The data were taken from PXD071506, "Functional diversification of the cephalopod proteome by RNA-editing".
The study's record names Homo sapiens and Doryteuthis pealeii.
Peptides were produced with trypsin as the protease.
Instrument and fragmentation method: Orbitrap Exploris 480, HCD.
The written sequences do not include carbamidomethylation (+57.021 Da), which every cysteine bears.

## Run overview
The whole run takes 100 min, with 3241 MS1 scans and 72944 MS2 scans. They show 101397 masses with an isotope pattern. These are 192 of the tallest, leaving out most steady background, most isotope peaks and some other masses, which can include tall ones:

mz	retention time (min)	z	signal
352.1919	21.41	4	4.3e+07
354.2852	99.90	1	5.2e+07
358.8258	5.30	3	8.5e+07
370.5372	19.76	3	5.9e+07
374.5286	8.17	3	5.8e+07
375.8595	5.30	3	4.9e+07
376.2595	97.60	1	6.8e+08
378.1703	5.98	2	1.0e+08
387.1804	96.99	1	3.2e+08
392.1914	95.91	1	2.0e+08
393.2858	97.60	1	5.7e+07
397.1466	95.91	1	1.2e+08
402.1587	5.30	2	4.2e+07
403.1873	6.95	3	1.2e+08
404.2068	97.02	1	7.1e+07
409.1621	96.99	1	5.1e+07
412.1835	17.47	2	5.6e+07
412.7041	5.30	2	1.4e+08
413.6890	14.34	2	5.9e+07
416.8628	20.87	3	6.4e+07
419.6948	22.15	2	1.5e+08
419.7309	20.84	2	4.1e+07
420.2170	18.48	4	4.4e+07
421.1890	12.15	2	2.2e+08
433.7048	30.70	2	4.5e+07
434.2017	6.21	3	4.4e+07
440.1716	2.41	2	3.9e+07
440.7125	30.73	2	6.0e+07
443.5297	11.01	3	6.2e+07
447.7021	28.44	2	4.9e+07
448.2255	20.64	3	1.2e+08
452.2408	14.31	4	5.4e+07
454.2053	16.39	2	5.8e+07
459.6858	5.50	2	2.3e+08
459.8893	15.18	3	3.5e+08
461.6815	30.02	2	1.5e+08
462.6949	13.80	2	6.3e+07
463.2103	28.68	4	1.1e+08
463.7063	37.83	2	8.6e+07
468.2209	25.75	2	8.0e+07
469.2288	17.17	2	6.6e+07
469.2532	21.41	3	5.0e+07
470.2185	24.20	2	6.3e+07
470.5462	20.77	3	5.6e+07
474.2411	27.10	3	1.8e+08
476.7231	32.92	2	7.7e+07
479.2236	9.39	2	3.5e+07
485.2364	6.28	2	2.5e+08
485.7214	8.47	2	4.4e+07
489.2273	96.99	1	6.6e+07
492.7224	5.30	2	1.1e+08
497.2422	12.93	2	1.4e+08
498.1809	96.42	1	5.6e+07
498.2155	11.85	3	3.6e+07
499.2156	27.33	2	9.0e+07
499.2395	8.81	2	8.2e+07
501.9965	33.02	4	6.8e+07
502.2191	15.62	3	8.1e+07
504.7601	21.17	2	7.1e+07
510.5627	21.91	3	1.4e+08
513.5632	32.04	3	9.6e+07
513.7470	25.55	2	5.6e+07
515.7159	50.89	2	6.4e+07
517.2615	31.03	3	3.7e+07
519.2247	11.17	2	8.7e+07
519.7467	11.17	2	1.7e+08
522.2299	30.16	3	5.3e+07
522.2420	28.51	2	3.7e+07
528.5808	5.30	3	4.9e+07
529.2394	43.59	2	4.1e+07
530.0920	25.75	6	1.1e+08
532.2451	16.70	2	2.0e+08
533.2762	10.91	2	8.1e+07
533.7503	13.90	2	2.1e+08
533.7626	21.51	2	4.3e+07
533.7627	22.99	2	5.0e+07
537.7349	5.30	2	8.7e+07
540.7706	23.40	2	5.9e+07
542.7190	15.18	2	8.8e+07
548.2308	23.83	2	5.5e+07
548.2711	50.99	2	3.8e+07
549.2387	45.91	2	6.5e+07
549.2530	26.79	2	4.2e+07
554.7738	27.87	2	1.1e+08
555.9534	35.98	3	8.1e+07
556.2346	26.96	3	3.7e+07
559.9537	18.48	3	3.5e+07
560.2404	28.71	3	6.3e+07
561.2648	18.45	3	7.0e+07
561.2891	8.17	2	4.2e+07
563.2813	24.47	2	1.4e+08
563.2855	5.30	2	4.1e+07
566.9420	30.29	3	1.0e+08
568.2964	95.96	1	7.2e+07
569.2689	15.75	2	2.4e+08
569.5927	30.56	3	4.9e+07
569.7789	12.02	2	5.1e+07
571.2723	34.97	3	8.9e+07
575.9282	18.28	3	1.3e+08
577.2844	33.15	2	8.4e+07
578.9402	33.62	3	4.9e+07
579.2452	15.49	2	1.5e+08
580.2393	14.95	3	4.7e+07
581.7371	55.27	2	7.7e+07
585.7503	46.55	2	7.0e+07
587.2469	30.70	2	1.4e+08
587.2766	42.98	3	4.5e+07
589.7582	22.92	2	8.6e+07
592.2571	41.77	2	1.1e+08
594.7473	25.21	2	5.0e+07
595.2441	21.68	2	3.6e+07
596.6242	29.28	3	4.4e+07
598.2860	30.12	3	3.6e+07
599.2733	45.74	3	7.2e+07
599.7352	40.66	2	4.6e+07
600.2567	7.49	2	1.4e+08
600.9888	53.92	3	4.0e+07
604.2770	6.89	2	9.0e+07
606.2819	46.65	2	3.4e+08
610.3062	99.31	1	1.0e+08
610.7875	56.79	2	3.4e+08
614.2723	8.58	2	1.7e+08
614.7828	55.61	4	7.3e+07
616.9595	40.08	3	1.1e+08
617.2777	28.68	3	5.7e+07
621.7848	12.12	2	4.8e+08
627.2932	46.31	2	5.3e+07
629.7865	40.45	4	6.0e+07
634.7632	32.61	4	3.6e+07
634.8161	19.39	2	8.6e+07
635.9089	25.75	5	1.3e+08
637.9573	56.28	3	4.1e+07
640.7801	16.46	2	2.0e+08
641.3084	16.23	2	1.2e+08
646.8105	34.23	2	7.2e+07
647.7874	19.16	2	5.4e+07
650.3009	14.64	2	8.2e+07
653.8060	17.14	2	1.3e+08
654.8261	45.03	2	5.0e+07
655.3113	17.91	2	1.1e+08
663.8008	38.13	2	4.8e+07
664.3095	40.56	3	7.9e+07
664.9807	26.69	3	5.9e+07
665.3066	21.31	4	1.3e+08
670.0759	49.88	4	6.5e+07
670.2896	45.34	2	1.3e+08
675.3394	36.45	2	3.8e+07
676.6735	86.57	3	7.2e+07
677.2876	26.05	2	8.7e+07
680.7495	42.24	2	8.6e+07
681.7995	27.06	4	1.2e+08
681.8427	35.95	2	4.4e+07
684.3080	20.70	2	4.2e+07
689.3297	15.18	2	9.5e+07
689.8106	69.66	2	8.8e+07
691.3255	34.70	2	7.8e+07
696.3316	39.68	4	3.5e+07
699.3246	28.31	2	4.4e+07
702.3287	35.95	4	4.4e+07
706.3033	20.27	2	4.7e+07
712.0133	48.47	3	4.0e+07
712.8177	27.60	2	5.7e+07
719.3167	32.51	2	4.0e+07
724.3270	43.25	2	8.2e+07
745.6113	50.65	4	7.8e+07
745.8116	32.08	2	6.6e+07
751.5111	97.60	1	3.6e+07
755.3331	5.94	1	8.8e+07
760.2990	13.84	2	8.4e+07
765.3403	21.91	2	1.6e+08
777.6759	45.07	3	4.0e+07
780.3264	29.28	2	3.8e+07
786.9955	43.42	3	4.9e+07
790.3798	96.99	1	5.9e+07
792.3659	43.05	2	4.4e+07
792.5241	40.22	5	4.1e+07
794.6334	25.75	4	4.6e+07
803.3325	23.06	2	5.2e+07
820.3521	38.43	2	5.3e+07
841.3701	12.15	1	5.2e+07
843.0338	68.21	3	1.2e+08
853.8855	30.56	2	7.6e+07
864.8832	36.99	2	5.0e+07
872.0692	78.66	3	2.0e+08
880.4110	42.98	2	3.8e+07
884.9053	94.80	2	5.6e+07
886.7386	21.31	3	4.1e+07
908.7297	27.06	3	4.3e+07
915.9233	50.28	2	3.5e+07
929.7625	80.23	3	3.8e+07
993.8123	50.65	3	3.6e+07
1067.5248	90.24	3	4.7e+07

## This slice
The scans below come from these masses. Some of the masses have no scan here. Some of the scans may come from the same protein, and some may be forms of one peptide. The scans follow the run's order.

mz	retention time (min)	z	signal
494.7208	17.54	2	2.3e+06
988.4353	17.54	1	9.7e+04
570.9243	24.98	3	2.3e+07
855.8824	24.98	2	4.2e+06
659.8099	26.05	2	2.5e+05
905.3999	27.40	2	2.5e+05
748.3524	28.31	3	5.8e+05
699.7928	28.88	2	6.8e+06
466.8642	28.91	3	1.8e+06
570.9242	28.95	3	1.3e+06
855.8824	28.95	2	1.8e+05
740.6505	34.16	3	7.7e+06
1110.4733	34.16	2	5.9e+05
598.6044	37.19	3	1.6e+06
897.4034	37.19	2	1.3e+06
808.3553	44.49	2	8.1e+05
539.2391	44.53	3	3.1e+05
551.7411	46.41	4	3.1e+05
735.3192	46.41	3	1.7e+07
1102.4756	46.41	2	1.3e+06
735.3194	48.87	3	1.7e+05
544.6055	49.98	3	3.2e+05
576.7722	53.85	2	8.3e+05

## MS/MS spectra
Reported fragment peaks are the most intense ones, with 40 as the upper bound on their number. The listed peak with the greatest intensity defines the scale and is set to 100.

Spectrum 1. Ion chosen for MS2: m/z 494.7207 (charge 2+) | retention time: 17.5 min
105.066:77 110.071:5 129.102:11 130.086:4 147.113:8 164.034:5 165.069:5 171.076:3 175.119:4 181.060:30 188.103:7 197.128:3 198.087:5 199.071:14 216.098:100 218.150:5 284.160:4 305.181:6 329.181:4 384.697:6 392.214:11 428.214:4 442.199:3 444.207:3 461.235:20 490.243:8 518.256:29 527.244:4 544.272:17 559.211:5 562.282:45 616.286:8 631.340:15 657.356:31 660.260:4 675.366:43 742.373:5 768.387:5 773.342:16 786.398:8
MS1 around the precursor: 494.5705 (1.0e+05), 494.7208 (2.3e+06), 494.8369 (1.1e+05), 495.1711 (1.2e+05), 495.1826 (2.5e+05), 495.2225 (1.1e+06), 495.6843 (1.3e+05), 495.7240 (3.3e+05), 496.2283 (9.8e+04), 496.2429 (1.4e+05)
Possible identities:
1) SQITS[Phospho]SSAK - 95%
From: Neurofilament protein (NF220, Q25388, Doryteuthis pealeii)
Marked peaks:
| m/z | ion |
|---|---|
| 147.113 | y1 +K |
| 218.150 | y2 +A |
| 305.181 | y3 +S |
| 392.214 | y4 +S |
| 559.211 | y5 +S[Phospho] |
| 660.260 | y6 +T |
| 773.342 | y7 +I |
| 216.098 | b2 +SQ |
| 329.181 | b3 +I |
| 129.102 | y1-18 |
| 130.086 | y1-17 |
| 461.235 | y5-98 |
| 562.282 | y6-98 |
| 675.366 | y7-98 |
| 442.199 | y8-18^2+ |
| 198.087 | b2-18 |
| 199.071 | b2-17 |
| 188.103 | a2 |

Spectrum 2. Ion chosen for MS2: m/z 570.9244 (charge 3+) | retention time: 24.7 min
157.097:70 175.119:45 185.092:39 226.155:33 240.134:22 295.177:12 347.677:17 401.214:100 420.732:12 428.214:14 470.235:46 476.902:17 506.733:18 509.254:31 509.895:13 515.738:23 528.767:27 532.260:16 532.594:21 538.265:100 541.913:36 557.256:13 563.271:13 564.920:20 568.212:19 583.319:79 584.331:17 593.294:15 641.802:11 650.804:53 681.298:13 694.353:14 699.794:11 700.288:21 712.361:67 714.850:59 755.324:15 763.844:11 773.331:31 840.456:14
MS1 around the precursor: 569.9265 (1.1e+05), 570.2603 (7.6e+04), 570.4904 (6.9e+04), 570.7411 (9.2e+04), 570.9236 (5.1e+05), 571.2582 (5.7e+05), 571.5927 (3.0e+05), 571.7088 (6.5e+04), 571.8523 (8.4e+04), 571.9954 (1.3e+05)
Possible identities:
1) SPKDESEKELS[Phospho]PER - 99%
From: Neurofilament protein (NF220, Q25388, Doryteuthis pealeii)
Marked peaks:
| m/z | ion |
|---|---|
| 175.119 | y1 +R |
| 401.214 | y3 +PE |
| 568.212 | y4 +S[Phospho] |
| 681.298 | y5 +L |
| 699.794 | y11^2+ |
| 763.844 | y12^2+ +K |
| 541.913 | y13^3+ +P |
| 185.092 | b2 +SP |
| 157.097 | b3^2+ +K |
| 428.214 | b4 +D |
| 557.256 | b5 +E |
| 773.331 | b7 +SE |
| 515.738 | b9^2+ +KE |
| 470.235 | y4-98 |
| 583.319 | y5-98 |
| 712.361 | y6-98 |
| 840.456 | y7-98 |
| 420.732 | y7-98^2+ |
| 528.767 | y9-98^2+ |
| 593.294 | y10-98^2+ |
| 650.804 | y11-98^2+ |
| 714.850 | y12-98^2+ |
| 295.177 | b3-18 |
| 755.324 | b7-18 |
| 506.733 | b9-18^2+ |
| 563.271 | b10-18^2+ |
| 538.265 | parent-98^3+ |
| 564.920 | parent-18^3+ |
| 226.155 | int PK |

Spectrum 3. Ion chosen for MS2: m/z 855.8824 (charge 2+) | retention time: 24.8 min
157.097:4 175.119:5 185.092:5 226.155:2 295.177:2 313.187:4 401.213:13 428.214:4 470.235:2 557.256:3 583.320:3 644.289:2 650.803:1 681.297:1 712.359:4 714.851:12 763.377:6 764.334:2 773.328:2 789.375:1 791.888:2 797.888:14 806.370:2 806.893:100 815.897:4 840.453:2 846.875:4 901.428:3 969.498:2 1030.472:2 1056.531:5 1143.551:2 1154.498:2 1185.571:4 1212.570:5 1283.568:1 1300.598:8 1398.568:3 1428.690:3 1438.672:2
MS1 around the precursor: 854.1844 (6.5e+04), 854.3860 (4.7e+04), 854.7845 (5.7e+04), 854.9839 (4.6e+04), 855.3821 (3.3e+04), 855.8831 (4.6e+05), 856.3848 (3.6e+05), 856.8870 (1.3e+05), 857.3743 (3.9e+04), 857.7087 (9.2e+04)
Same neutral mass as scan 2, in a different charge state and at about the same time. The peaks in common include scan 2's b2, b4, b5, b7, y1, y3 and y5.
Possible identities:
1) SPKDESEKELS[Phospho]PER - 99%
From: Neurofilament protein (NF220, Q25388, Doryteuthis pealeii)
Marked peaks:
| m/z | ion |
|---|---|
| 175.119 | y1 +R |
| 401.213 | y3 +PE |
| 681.297 | y5 +LS[Phospho] |
| 1154.498 | y9 |
| 1398.568 | y11 +DE |
| 185.092 | b2 +SP |
| 313.187 | b3 +K |
| 428.214 | b4 +D |
| 557.256 | b5 +E |
| 644.289 | b6 +S |
| 773.328 | b7 +E |
| 901.428 | b8 +K |
| 1030.472 | b9 +E |
| 1143.551 | b10 +L |
| 470.235 | y4-98 |
| 583.320 | y5-98 |
| 712.359 | y6-98 |
| 840.453 | y7-98 |
| 969.498 | y8-98 |
| 1056.531 | y9-98 |
| 1185.571 | y10-98 |
| 1300.598 | y11-98 |
| 650.803 | y11-98^2+ |
| 1428.690 | y12-98 |
| 714.851 | y12-98^2+ |
| 763.377 | y13-98^2+ |
| 295.177 | b3-18 |
| 1212.570 | b11-98 |
| 1438.672 | b13-98 |
| 157.097 | a2 |
| 806.893 | parent-98^2+ |
| 846.875 | parent-18^2+ |
| 226.155 | int PK |

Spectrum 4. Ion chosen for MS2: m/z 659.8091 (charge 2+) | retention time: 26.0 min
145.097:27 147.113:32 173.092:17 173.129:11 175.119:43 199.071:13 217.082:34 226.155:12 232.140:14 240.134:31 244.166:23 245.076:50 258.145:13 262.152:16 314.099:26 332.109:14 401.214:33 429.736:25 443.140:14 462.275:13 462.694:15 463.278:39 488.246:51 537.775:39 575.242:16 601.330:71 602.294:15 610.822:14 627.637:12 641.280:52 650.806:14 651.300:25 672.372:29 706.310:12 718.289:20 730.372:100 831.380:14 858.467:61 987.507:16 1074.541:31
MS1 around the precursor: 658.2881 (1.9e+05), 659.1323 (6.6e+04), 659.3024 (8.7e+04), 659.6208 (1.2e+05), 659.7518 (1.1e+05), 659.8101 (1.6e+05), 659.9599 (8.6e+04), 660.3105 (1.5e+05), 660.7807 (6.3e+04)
Possible identities:
1) DESEKELSPER - 99%
From: Neurofilament protein (NF220, Q25388, Doryteuthis pealeii)
Marked peaks:
| m/z | ion |
|---|---|
| 175.119 | y1 +R |
| 401.214 | y3 +PE |
| 488.246 | y4 +S |
| 601.330 | y5 +L |
| 730.372 | y6 +E |
| 858.467 | y7 +K |
| 429.736 | y7^2+ |
| 987.507 | y8 +E |
| 1074.541 | y9 +S |
| 537.775 | y9^2+ |
| 602.294 | y10^2+ +E |
| 245.076 | b2 +DE |
| 332.109 | b3 +S |
| 718.289 | b6 +EKE |
| 831.380 | b7 +L |
| 314.099 | b3-18 |
| 443.140 | b4-18 |
| 217.082 | a2 |
| 650.806 | parent-18^2+ |
| 651.300 | parent-17^2+ |
| 240.134 | int EK-18 |
| 258.145 | int EK |

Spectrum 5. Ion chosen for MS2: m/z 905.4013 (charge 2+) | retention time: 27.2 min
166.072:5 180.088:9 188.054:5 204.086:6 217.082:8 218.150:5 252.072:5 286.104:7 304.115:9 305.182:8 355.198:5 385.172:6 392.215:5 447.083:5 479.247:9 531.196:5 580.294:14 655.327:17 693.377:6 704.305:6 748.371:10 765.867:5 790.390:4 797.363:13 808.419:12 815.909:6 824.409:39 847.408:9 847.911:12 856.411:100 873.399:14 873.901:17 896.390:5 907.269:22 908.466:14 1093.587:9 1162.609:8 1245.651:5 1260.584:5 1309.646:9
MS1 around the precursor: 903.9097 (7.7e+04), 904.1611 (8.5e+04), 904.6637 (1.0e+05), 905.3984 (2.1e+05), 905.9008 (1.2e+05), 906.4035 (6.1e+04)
Against scan 1, the neutral mass is about 821.36 Da heavier. The peaks in common include scan 1's y2, y3 and y4.
Possible identities:
1) SESVM[Oxidation]S[Phospho]GKSQITSSSAK - 99%
From: Neurofilament protein (NF220, Q25388, Doryteuthis pealeii)
Marked peaks:
| m/z | ion |
|---|---|
| 218.150 | y2 +AK |
| 305.182 | y3 +S |
| 392.215 | y4 +S |
| 479.247 | y5 +S |
| 580.294 | y6 +T |
| 693.377 | y7 +I |
| 908.466 | y9 +SQ |
| 1093.587 | y11 +GK |
| 1260.584 | y12 +S[Phospho] |
| 797.363 | y15^2+ +SVM[Oxidation] |
| 217.082 | b2 +SE |
| 304.115 | b3 +S |
| 1162.609 | y12-98 |
| 1309.646 | y13-98 |
| 655.327 | y13-98^2+ |
| 748.371 | y15-98^2+ |
| 286.104 | b3-18 |
| 385.172 | b4-18 |
| 856.411 | parent-98^2+ |
| 873.399 | parent-64^2+ |
| 896.390 | parent-18^2+ |
| 873.901 | parent-64^2+ isotope |

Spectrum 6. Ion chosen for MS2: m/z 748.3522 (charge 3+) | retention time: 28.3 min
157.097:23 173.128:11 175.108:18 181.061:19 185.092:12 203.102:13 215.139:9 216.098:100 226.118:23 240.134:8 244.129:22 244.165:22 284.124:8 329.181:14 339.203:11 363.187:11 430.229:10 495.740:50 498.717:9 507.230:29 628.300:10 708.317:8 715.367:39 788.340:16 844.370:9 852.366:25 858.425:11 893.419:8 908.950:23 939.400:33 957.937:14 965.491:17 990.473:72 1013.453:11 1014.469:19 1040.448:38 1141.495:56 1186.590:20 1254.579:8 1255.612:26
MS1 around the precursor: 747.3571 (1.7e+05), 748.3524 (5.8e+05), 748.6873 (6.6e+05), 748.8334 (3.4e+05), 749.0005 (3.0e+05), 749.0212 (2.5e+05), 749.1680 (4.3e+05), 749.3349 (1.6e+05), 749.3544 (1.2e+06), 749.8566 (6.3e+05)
Possible identities:
1) SQITSSSAKS[Phospho]PVPSEKADSEK - 85%
From: Neurofilament protein (NF220, Q25388, Doryteuthis pealeii)
Marked peaks:
| m/z | ion |
|---|---|
| 363.187 | y3 +SEK |
| 893.419 | y8 |
| 990.473 | y9 +P |
| 495.740 | y9^2+ |
| 1186.590 | y11 +PV |
| 957.937 | y18^2+ |
| 1014.469 | y19^2+ +I |
| 216.098 | b2 +SQ |
| 329.181 | b3 +I |
| 430.229 | b4 +T |
| 1255.612 | y12-98 |
| 858.425 | y17-98^2+ |
| 908.950 | y18-98^2+ |
| 965.491 | y19-98^2+ |
| 157.097 | int PS-28 |
| 185.092 | int PS |
| 215.139 | int IT |

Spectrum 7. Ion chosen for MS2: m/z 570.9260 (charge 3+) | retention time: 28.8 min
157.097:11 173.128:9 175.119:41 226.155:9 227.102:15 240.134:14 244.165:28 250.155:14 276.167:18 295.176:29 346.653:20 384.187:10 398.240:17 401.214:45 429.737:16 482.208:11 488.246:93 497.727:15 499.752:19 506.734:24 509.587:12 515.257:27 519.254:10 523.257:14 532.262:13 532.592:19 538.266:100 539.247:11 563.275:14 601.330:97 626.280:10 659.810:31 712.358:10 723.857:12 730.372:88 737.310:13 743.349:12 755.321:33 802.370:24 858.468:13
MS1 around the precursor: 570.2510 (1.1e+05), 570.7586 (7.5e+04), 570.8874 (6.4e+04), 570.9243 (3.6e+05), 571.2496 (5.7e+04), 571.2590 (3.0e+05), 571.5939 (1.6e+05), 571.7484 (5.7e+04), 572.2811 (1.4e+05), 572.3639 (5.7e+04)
Compared with scan 4, the neutral mass is about 392.15 Da heavier. Shared peaks include scan 4's y1, y3, y4, y5, y6, y7 and y7^2+.
Possible identities:
1) S[Phospho]PKDESEKELSPER - 99%
From: Neurofilament protein (NF220, Q25388, Doryteuthis pealeii)
Marked peaks:
| m/z | ion |
|---|---|
| 175.119 | y1 +R |
| 401.214 | y3 +PE |
| 488.246 | y4 +S |
| 601.330 | y5 +L |
| 730.372 | y6 +E |
| 858.468 | y7 +K |
| 429.737 | y7^2+ |
| 659.810 | y11^2+ |
| 723.857 | y12^2+ +K |
| 515.257 | y13^3+ +P |
| 384.187 | y3-17 |
| 712.358 | y6-18 |
| 295.176 | b3-98 |
| 539.247 | b5-98 |
| 626.280 | b6-98 |
| 755.321 | b7-98 |
| 506.734 | b9-98^2+ |
| 563.275 | b10-98^2+ |
| 538.266 | parent-98^3+ |
| 226.155 | int PK |
| 227.102 | int PE |

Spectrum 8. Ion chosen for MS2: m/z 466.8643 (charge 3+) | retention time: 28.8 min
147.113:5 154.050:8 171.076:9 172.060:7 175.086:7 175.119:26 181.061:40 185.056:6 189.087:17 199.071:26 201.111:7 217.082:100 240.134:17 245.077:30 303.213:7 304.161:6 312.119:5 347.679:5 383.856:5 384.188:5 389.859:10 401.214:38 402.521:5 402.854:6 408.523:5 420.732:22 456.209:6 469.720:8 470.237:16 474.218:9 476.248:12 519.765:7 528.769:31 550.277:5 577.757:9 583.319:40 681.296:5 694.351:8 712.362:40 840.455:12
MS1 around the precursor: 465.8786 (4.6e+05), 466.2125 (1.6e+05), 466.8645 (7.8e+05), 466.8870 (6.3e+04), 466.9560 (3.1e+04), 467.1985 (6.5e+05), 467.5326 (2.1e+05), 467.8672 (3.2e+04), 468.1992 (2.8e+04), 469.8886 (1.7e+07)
Against scan 4, this peptide measures about 79.97 Da heavier. Recurring here: that scan's b2, y1 and y3. Shifted by that mass, divided by the ion's charge: scan 4's y5 to 681.296, y7^2+ to 469.720, y9^2+ to 577.757.
Possible identities:
1) DESEKELS[Phospho]PER - 99%
From: Neurofilament protein (NF220, Q25388, Doryteuthis pealeii)
Marked peaks:
| m/z | ion |
|---|---|
| 175.119 | y1 +R |
| 304.161 | y2 +E |
| 401.214 | y3 +P |
| 201.111 | y3^2+ |
| 681.296 | y5 +LS[Phospho] |
| 469.720 | y7^2+ +KE |
| 577.757 | y9^2+ +SE |
| 245.077 | b2 +DE |
| 384.188 | y3-17 |
| 470.237 | y4-98 |
| 583.319 | y5-98 |
| 712.362 | y6-98 |
| 840.455 | y7-98 |
| 420.732 | y7-98^2+ |
| 528.769 | y9-98^2+ |
| 217.082 | a2 |
| 474.218 | int ESEK |

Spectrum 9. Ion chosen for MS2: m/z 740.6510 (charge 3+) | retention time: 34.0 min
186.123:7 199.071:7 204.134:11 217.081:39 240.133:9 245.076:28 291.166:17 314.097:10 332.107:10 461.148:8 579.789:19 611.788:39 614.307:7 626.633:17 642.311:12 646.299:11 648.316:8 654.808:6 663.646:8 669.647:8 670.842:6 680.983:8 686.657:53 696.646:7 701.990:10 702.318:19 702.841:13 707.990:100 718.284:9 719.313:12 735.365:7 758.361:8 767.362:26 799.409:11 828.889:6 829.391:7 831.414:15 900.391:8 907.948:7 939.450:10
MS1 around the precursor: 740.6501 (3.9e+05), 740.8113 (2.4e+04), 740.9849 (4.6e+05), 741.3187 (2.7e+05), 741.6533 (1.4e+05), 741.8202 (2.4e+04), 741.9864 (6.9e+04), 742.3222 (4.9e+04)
Relative to scan 4, this peptide measures about 901.33 Da heavier. Recurring here: scan 4's b2, b3 and b6.
Possible identities:
1) DESEKELS[Phospho]PERSESVM[Oxidation]SGK - 98%
From: Neurofilament protein (NF220, Q25388, Doryteuthis pealeii)
Marked peaks:
| m/z | ion |
|---|---|
| 204.134 | y2 +GK |
| 291.166 | y3 +S |
| 611.788 | y11^2+ |
| 245.076 | b2 +DE |
| 332.107 | b3 +S |
| 461.148 | b4 +E |
| 718.284 | b6 +KE |
| 186.123 | y2-18 |
| 579.789 | y11-64^2+ |
| 646.299 | y12-98^2+ |
| 702.841 | y13-98^2+ |
| 767.362 | y14-98^2+ |
| 831.414 | y15-98^2+ |
| 939.450 | y17-98^2+ |
| 314.097 | b3-18 |
| 900.391 | b8-98 |
| 217.081 | a2 |
| 707.990 | parent-98^3+ |
| 719.313 | parent-64^3+ |

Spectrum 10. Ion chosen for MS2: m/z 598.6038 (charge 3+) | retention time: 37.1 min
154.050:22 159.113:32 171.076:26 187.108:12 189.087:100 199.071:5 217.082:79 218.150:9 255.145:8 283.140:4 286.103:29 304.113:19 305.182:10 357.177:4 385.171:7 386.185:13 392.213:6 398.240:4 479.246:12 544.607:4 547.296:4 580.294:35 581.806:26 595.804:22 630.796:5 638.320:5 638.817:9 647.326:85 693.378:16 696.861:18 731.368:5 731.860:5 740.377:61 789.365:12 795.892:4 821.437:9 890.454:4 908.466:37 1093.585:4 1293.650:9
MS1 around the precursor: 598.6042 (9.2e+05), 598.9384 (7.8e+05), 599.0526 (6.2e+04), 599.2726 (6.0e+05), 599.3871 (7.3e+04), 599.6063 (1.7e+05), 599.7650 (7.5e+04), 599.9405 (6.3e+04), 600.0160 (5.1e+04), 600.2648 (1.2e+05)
Relative to scan 5, this peptide measures about 16.00 Da lighter. Shared peaks include scan 5's y2, y3, y4, y5, y6, y7, y9 and y11. Moved by the same mass, divided by the ion's charge: that scan's y15^2+ to 789.365.
Possible identities:
1) SESVMS[Phospho]GKSQITSSSAK - 99%
From: Neurofilament protein (NF220, Q25388, Doryteuthis pealeii)
Marked peaks:
| m/z | ion |
|---|---|
| 218.150 | y2 +AK |
| 305.182 | y3 +S |
| 392.213 | y4 +S |
| 479.246 | y5 +S |
| 580.294 | y6 +T |
| 693.378 | y7 +I |
| 821.437 | y8 +Q |
| 908.466 | y9 +S |
| 1093.585 | y11 +GK |
| 547.296 | y11^2+ |
| 630.796 | y12^2+ +S[Phospho] |
| 789.365 | y15^2+ +SVM |
| 217.082 | b2 +SE |
| 304.113 | b3 +S |
| 890.454 | y9-18 |
| 581.806 | y12-98^2+ |
| 1293.650 | y13-98 |
| 647.326 | y13-98^2+ |
| 696.861 | y14-98^2+ |
| 740.377 | y15-98^2+ |
| 199.071 | b2-18 |
| 286.103 | b3-18 |
| 385.171 | b4-18 |
| 189.087 | a2 |
| 159.113 | int SV-28 |
| 187.108 | int SV |

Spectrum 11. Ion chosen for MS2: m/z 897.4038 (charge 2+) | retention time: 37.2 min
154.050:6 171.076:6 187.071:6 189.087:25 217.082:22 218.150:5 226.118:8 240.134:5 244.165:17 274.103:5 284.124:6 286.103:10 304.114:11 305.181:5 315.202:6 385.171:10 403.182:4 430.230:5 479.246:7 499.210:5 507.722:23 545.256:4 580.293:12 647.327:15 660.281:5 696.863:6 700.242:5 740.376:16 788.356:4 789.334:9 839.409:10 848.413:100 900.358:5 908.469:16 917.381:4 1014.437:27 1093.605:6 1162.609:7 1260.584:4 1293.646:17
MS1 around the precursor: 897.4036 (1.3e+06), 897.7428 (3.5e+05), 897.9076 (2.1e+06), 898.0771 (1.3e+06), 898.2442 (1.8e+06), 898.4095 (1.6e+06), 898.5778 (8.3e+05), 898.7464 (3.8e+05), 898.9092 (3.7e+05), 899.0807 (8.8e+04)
Same neutral mass as scan 10, at another charge and at about the same time. The peaks in common include that scan's b2, b3, y2, y3, y5, y6 and y9.
Possible identities:
1) SESVMS[Phospho]GKSQITSSSAK - 98%
From: Neurofilament protein (NF220, Q25388, Doryteuthis pealeii)
Marked peaks:
| m/z | ion |
|---|---|
| 218.150 | y2 +AK |
| 305.181 | y3 +S |
| 479.246 | y5 +SS |
| 580.293 | y6 +T |
| 908.469 | y9 +SQI |
| 1260.584 | y12 +S[Phospho]GK |
| 217.082 | b2 +SE |
| 304.114 | b3 +S |
| 403.182 | b4 +V |
| 1162.609 | y12-98 |
| 1293.646 | y13-98 |
| 647.327 | y13-98^2+ |
| 696.863 | y14-98^2+ |
| 740.376 | y15-98^2+ |
| 286.103 | b3-18 |
| 385.171 | b4-18 |
| 788.356 | b8-98 |
| 189.087 | a2 |
| 848.413 | parent-98^2+ |
| 430.230 | int SQIT |

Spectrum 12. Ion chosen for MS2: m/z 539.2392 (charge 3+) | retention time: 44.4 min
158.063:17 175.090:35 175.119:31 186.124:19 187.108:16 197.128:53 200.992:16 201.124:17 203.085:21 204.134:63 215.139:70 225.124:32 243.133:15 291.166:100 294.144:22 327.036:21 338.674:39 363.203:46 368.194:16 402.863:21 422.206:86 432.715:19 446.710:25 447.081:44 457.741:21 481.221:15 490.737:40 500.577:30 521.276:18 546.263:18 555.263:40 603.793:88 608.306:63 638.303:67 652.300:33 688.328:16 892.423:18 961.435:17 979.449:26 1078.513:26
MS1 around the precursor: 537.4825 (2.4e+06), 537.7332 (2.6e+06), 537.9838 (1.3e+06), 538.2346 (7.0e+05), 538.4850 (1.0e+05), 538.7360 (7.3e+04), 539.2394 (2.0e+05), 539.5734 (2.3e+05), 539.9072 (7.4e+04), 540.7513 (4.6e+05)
Possible identities:
1) ELS[Phospho]PERSESVMSGK - 99%
From: Neurofilament protein (NF220, Q25388, Doryteuthis pealeii)
Marked peaks:
| m/z | ion |
|---|---|
| 204.134 | y2 +GK |
| 291.166 | y3 +S |
| 422.206 | y4 +M |
| 521.276 | y5 +V |
| 608.306 | y6 +S |
| 555.263 | y10^2+ |
| 603.793 | y11^2+ +P |
| 402.863 | y11^3+ |
| 243.133 | b2 +EL |
| 186.124 | y2-18 |
| 187.108 | y2-17 |
| 546.263 | y10-18^2+ |
| 638.303 | y12-98^2+ |
| 225.124 | b2-18 |
| 215.139 | a2 |

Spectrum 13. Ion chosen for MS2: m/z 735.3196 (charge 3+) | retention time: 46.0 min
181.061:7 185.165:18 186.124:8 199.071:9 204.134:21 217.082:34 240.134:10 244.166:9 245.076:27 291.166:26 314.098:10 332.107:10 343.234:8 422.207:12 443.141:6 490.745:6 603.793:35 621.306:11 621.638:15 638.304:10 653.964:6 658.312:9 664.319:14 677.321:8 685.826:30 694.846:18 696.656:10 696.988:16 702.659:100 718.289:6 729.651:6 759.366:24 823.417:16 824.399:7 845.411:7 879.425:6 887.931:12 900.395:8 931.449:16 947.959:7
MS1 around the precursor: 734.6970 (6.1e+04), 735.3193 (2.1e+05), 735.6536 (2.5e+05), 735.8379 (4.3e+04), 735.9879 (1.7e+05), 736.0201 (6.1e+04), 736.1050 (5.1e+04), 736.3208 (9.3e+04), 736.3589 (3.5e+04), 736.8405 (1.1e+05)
Relative to scan 9, the neutral mass is about 15.99 Da lighter. Recurring here: that scan's b2, b3, b6, y2 and y3. Moved by the same mass, divided by the ion's charge: scan 9's y11^2+ to 603.793.
Possible identities:
1) DESEKELS[Phospho]PERSESVMSGK - 99%
From: Neurofilament protein (NF220, Q25388, Doryteuthis pealeii)
Marked peaks:
| m/z | ion |
|---|---|
| 204.134 | y2 +GK |
| 291.166 | y3 +S |
| 422.207 | y4 +M |
| 490.745 | y9^2+ |
| 603.793 | y11^2+ +PE |
| 653.964 | y17^3+ |
| 245.076 | b2 +DE |
| 332.107 | b3 +S |
| 718.289 | b6 +EKE |
| 186.124 | y2-18 |
| 638.304 | y12-98^2+ |
| 694.846 | y13-98^2+ |
| 759.366 | y14-98^2+ |
| 823.417 | y15-98^2+ |
| 887.931 | y16-98^2+ |
| 931.449 | y17-98^2+ |
| 314.098 | b3-18 |
| 443.141 | b4-18 |
| 900.395 | b8-98 |
| 217.082 | a2 |
| 702.659 | parent-98^3+ |

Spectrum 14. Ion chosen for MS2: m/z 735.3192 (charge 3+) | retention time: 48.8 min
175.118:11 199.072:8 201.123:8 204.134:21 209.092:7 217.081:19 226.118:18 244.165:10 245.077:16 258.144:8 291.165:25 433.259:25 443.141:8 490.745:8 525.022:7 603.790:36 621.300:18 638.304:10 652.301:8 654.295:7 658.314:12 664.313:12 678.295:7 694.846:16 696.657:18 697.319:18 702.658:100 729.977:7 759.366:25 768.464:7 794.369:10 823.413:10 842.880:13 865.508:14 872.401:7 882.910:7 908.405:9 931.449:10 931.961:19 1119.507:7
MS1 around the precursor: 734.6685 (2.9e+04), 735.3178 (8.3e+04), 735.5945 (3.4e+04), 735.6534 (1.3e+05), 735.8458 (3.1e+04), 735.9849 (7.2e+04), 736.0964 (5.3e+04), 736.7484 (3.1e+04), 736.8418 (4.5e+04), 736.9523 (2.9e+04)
Same precursor as scan 13, but 3 min later. Shared peaks include scan 13's b2, y2, y3, y9^2+ and y11^2+.
Possible identities:
1) DESEKELS[Phospho]PERSESVMSGK - 99%
From: Neurofilament protein (NF220, Q25388, Doryteuthis pealeii)
Marked peaks:
| m/z | ion |
|---|---|
| 204.134 | y2 +GK |
| 291.165 | y3 +S |
| 490.745 | y9^2+ |
| 603.790 | y11^2+ +PE |
| 872.401 | y15^2+ |
| 245.077 | b2 +DE |
| 638.304 | y12-98^2+ |
| 694.846 | y13-98^2+ |
| 759.366 | y14-98^2+ |
| 823.413 | y15-98^2+ |
| 931.449 | y17-98^2+ |
| 443.141 | b4-18 |
| 842.880 | b15-98^2+ |
| 908.405 | b16-98^2+ |
| 217.081 | a2 |
| 702.658 | parent-98^3+ |
| 258.144 | int EK |

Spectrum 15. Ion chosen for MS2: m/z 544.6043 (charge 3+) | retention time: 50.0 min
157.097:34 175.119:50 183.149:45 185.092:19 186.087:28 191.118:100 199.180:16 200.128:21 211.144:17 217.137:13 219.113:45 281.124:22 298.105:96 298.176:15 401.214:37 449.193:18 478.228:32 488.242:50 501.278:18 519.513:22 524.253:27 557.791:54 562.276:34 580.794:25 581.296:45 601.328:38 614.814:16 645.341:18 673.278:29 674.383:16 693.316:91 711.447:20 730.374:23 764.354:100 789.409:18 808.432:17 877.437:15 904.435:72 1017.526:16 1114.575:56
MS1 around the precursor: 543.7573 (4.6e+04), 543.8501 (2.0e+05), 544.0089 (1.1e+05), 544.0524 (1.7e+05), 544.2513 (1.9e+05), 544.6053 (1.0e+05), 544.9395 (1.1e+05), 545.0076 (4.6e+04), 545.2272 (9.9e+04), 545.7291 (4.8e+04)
Possible identities:
1) SPKDESEKELSPER at M+1 - 99%
From: Neurofilament protein (NF220, Q25388, Doryteuthis pealeii)
Marked peaks:
| m/z | ion |
|---|---|
| 175.119 | y1 +R |
| 401.214 | y3 +PE |
| 488.242 | y4 +S |
| 601.328 | y5 +L |
| 730.374 | y6 +E |
| 185.092 | b2 +SP |
| 157.097 | b3^2+ +K |

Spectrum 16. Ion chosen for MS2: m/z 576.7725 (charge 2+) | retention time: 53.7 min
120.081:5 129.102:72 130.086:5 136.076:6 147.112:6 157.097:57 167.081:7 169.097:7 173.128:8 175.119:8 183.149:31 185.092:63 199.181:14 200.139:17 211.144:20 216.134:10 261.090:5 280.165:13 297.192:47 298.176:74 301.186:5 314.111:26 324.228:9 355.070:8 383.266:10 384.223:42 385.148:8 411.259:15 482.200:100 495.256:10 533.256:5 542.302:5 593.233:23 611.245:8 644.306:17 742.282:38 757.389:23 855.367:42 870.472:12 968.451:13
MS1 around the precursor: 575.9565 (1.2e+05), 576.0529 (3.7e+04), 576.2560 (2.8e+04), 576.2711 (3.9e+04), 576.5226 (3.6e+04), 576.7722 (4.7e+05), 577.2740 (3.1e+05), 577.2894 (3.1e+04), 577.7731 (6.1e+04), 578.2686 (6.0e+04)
Possible identities:
1) SPIIMEPAKS[Phospho] - 99%
From: Neurofilament protein (NF220, Q25388, Doryteuthis pealeii)
Marked peaks:
| m/z | ion |
|---|---|
| 314.111 | y2 +KS[Phospho] |
| 385.148 | y3 +A |
| 482.200 | y4 +P |
| 611.245 | y5 +E |
| 742.282 | y6 +M |
| 855.367 | y7 +I |
| 968.451 | y8 +I |
| 533.256 | y9^2+ +P |
| 185.092 | b2 +SP |
| 298.176 | b3 +I |
| 411.259 | b4 +I |
| 542.302 | b5 +M |
| 216.134 | y2-98 |
| 384.223 | y4-98 |
| 593.233 | y5-18 |
| 644.306 | y6-98 |
| 757.389 | y7-98 |
| 870.472 | y8-98 |
| 167.081 | b2-18 |
| 280.165 | b3-18 |
| 157.097 | a2 |
| 383.266 | a4 |
| 169.097 | int PA |
| 183.149 | int PI-28 |
| 200.139 | int AK |
| 211.144 | int PI |
| 261.090 | int ME |
| 297.192 | int PAK |
| 324.228 | int PII |

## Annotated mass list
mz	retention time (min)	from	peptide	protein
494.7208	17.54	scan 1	SQITS[Phospho]SSAK	NF220
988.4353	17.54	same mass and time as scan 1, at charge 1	SQITS[Phospho]SSAK	NF220
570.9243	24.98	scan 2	SPKDESEKELS[Phospho]PER	NF220
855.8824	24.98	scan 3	SPKDESEKELS[Phospho]PER	NF220
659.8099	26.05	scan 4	DESEKELSPER	NF220
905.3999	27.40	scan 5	SESVM[Oxidation]S[Phospho]GKSQITSSSAK	NF220
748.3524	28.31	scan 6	SQITSSSAKS[Phospho]PVPSEKADSEK	NF220
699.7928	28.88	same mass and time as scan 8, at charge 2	DESEKELS[Phospho]PER	NF220
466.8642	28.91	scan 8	DESEKELS[Phospho]PER	NF220
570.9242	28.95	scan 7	S[Phospho]PKDESEKELSPER	NF220
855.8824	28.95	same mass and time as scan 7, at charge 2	S[Phospho]PKDESEKELSPER	NF220
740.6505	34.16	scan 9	DESEKELS[Phospho]PERSESVM[Oxidation]SGK	NF220
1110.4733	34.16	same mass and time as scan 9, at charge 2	DESEKELS[Phospho]PERSESVM[Oxidation]SGK	NF220
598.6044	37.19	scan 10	SESVMS[Phospho]GKSQITSSSAK	NF220
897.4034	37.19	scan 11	SESVMS[Phospho]GKSQITSSSAK	NF220
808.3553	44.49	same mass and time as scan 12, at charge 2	ELS[Phospho]PERSESVMSGK	NF220
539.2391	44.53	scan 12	ELS[Phospho]PERSESVMSGK	NF220
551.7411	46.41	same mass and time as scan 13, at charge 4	DESEKELS[Phospho]PERSESVMSGK	NF220
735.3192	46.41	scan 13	DESEKELS[Phospho]PERSESVMSGK	NF220
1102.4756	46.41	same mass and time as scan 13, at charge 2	DESEKELS[Phospho]PERSESVMSGK	NF220
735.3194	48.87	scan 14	DESEKELS[Phospho]PERSESVMSGK	NF220
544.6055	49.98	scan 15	SPKDESEKELSPER at M+1	NF220
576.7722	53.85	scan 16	SPIIMEPAKS[Phospho]	NF220

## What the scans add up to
- Scans 1, 2, 3, 4, 5, 6, 7, 8, 9, 10, 11, 12, 13, 14, 15 and 16: 8 peptides of Neurofilament protein (NF220, Q25388, Doryteuthis pealeii). These scans cover residues 803-854 of its 1200 residues.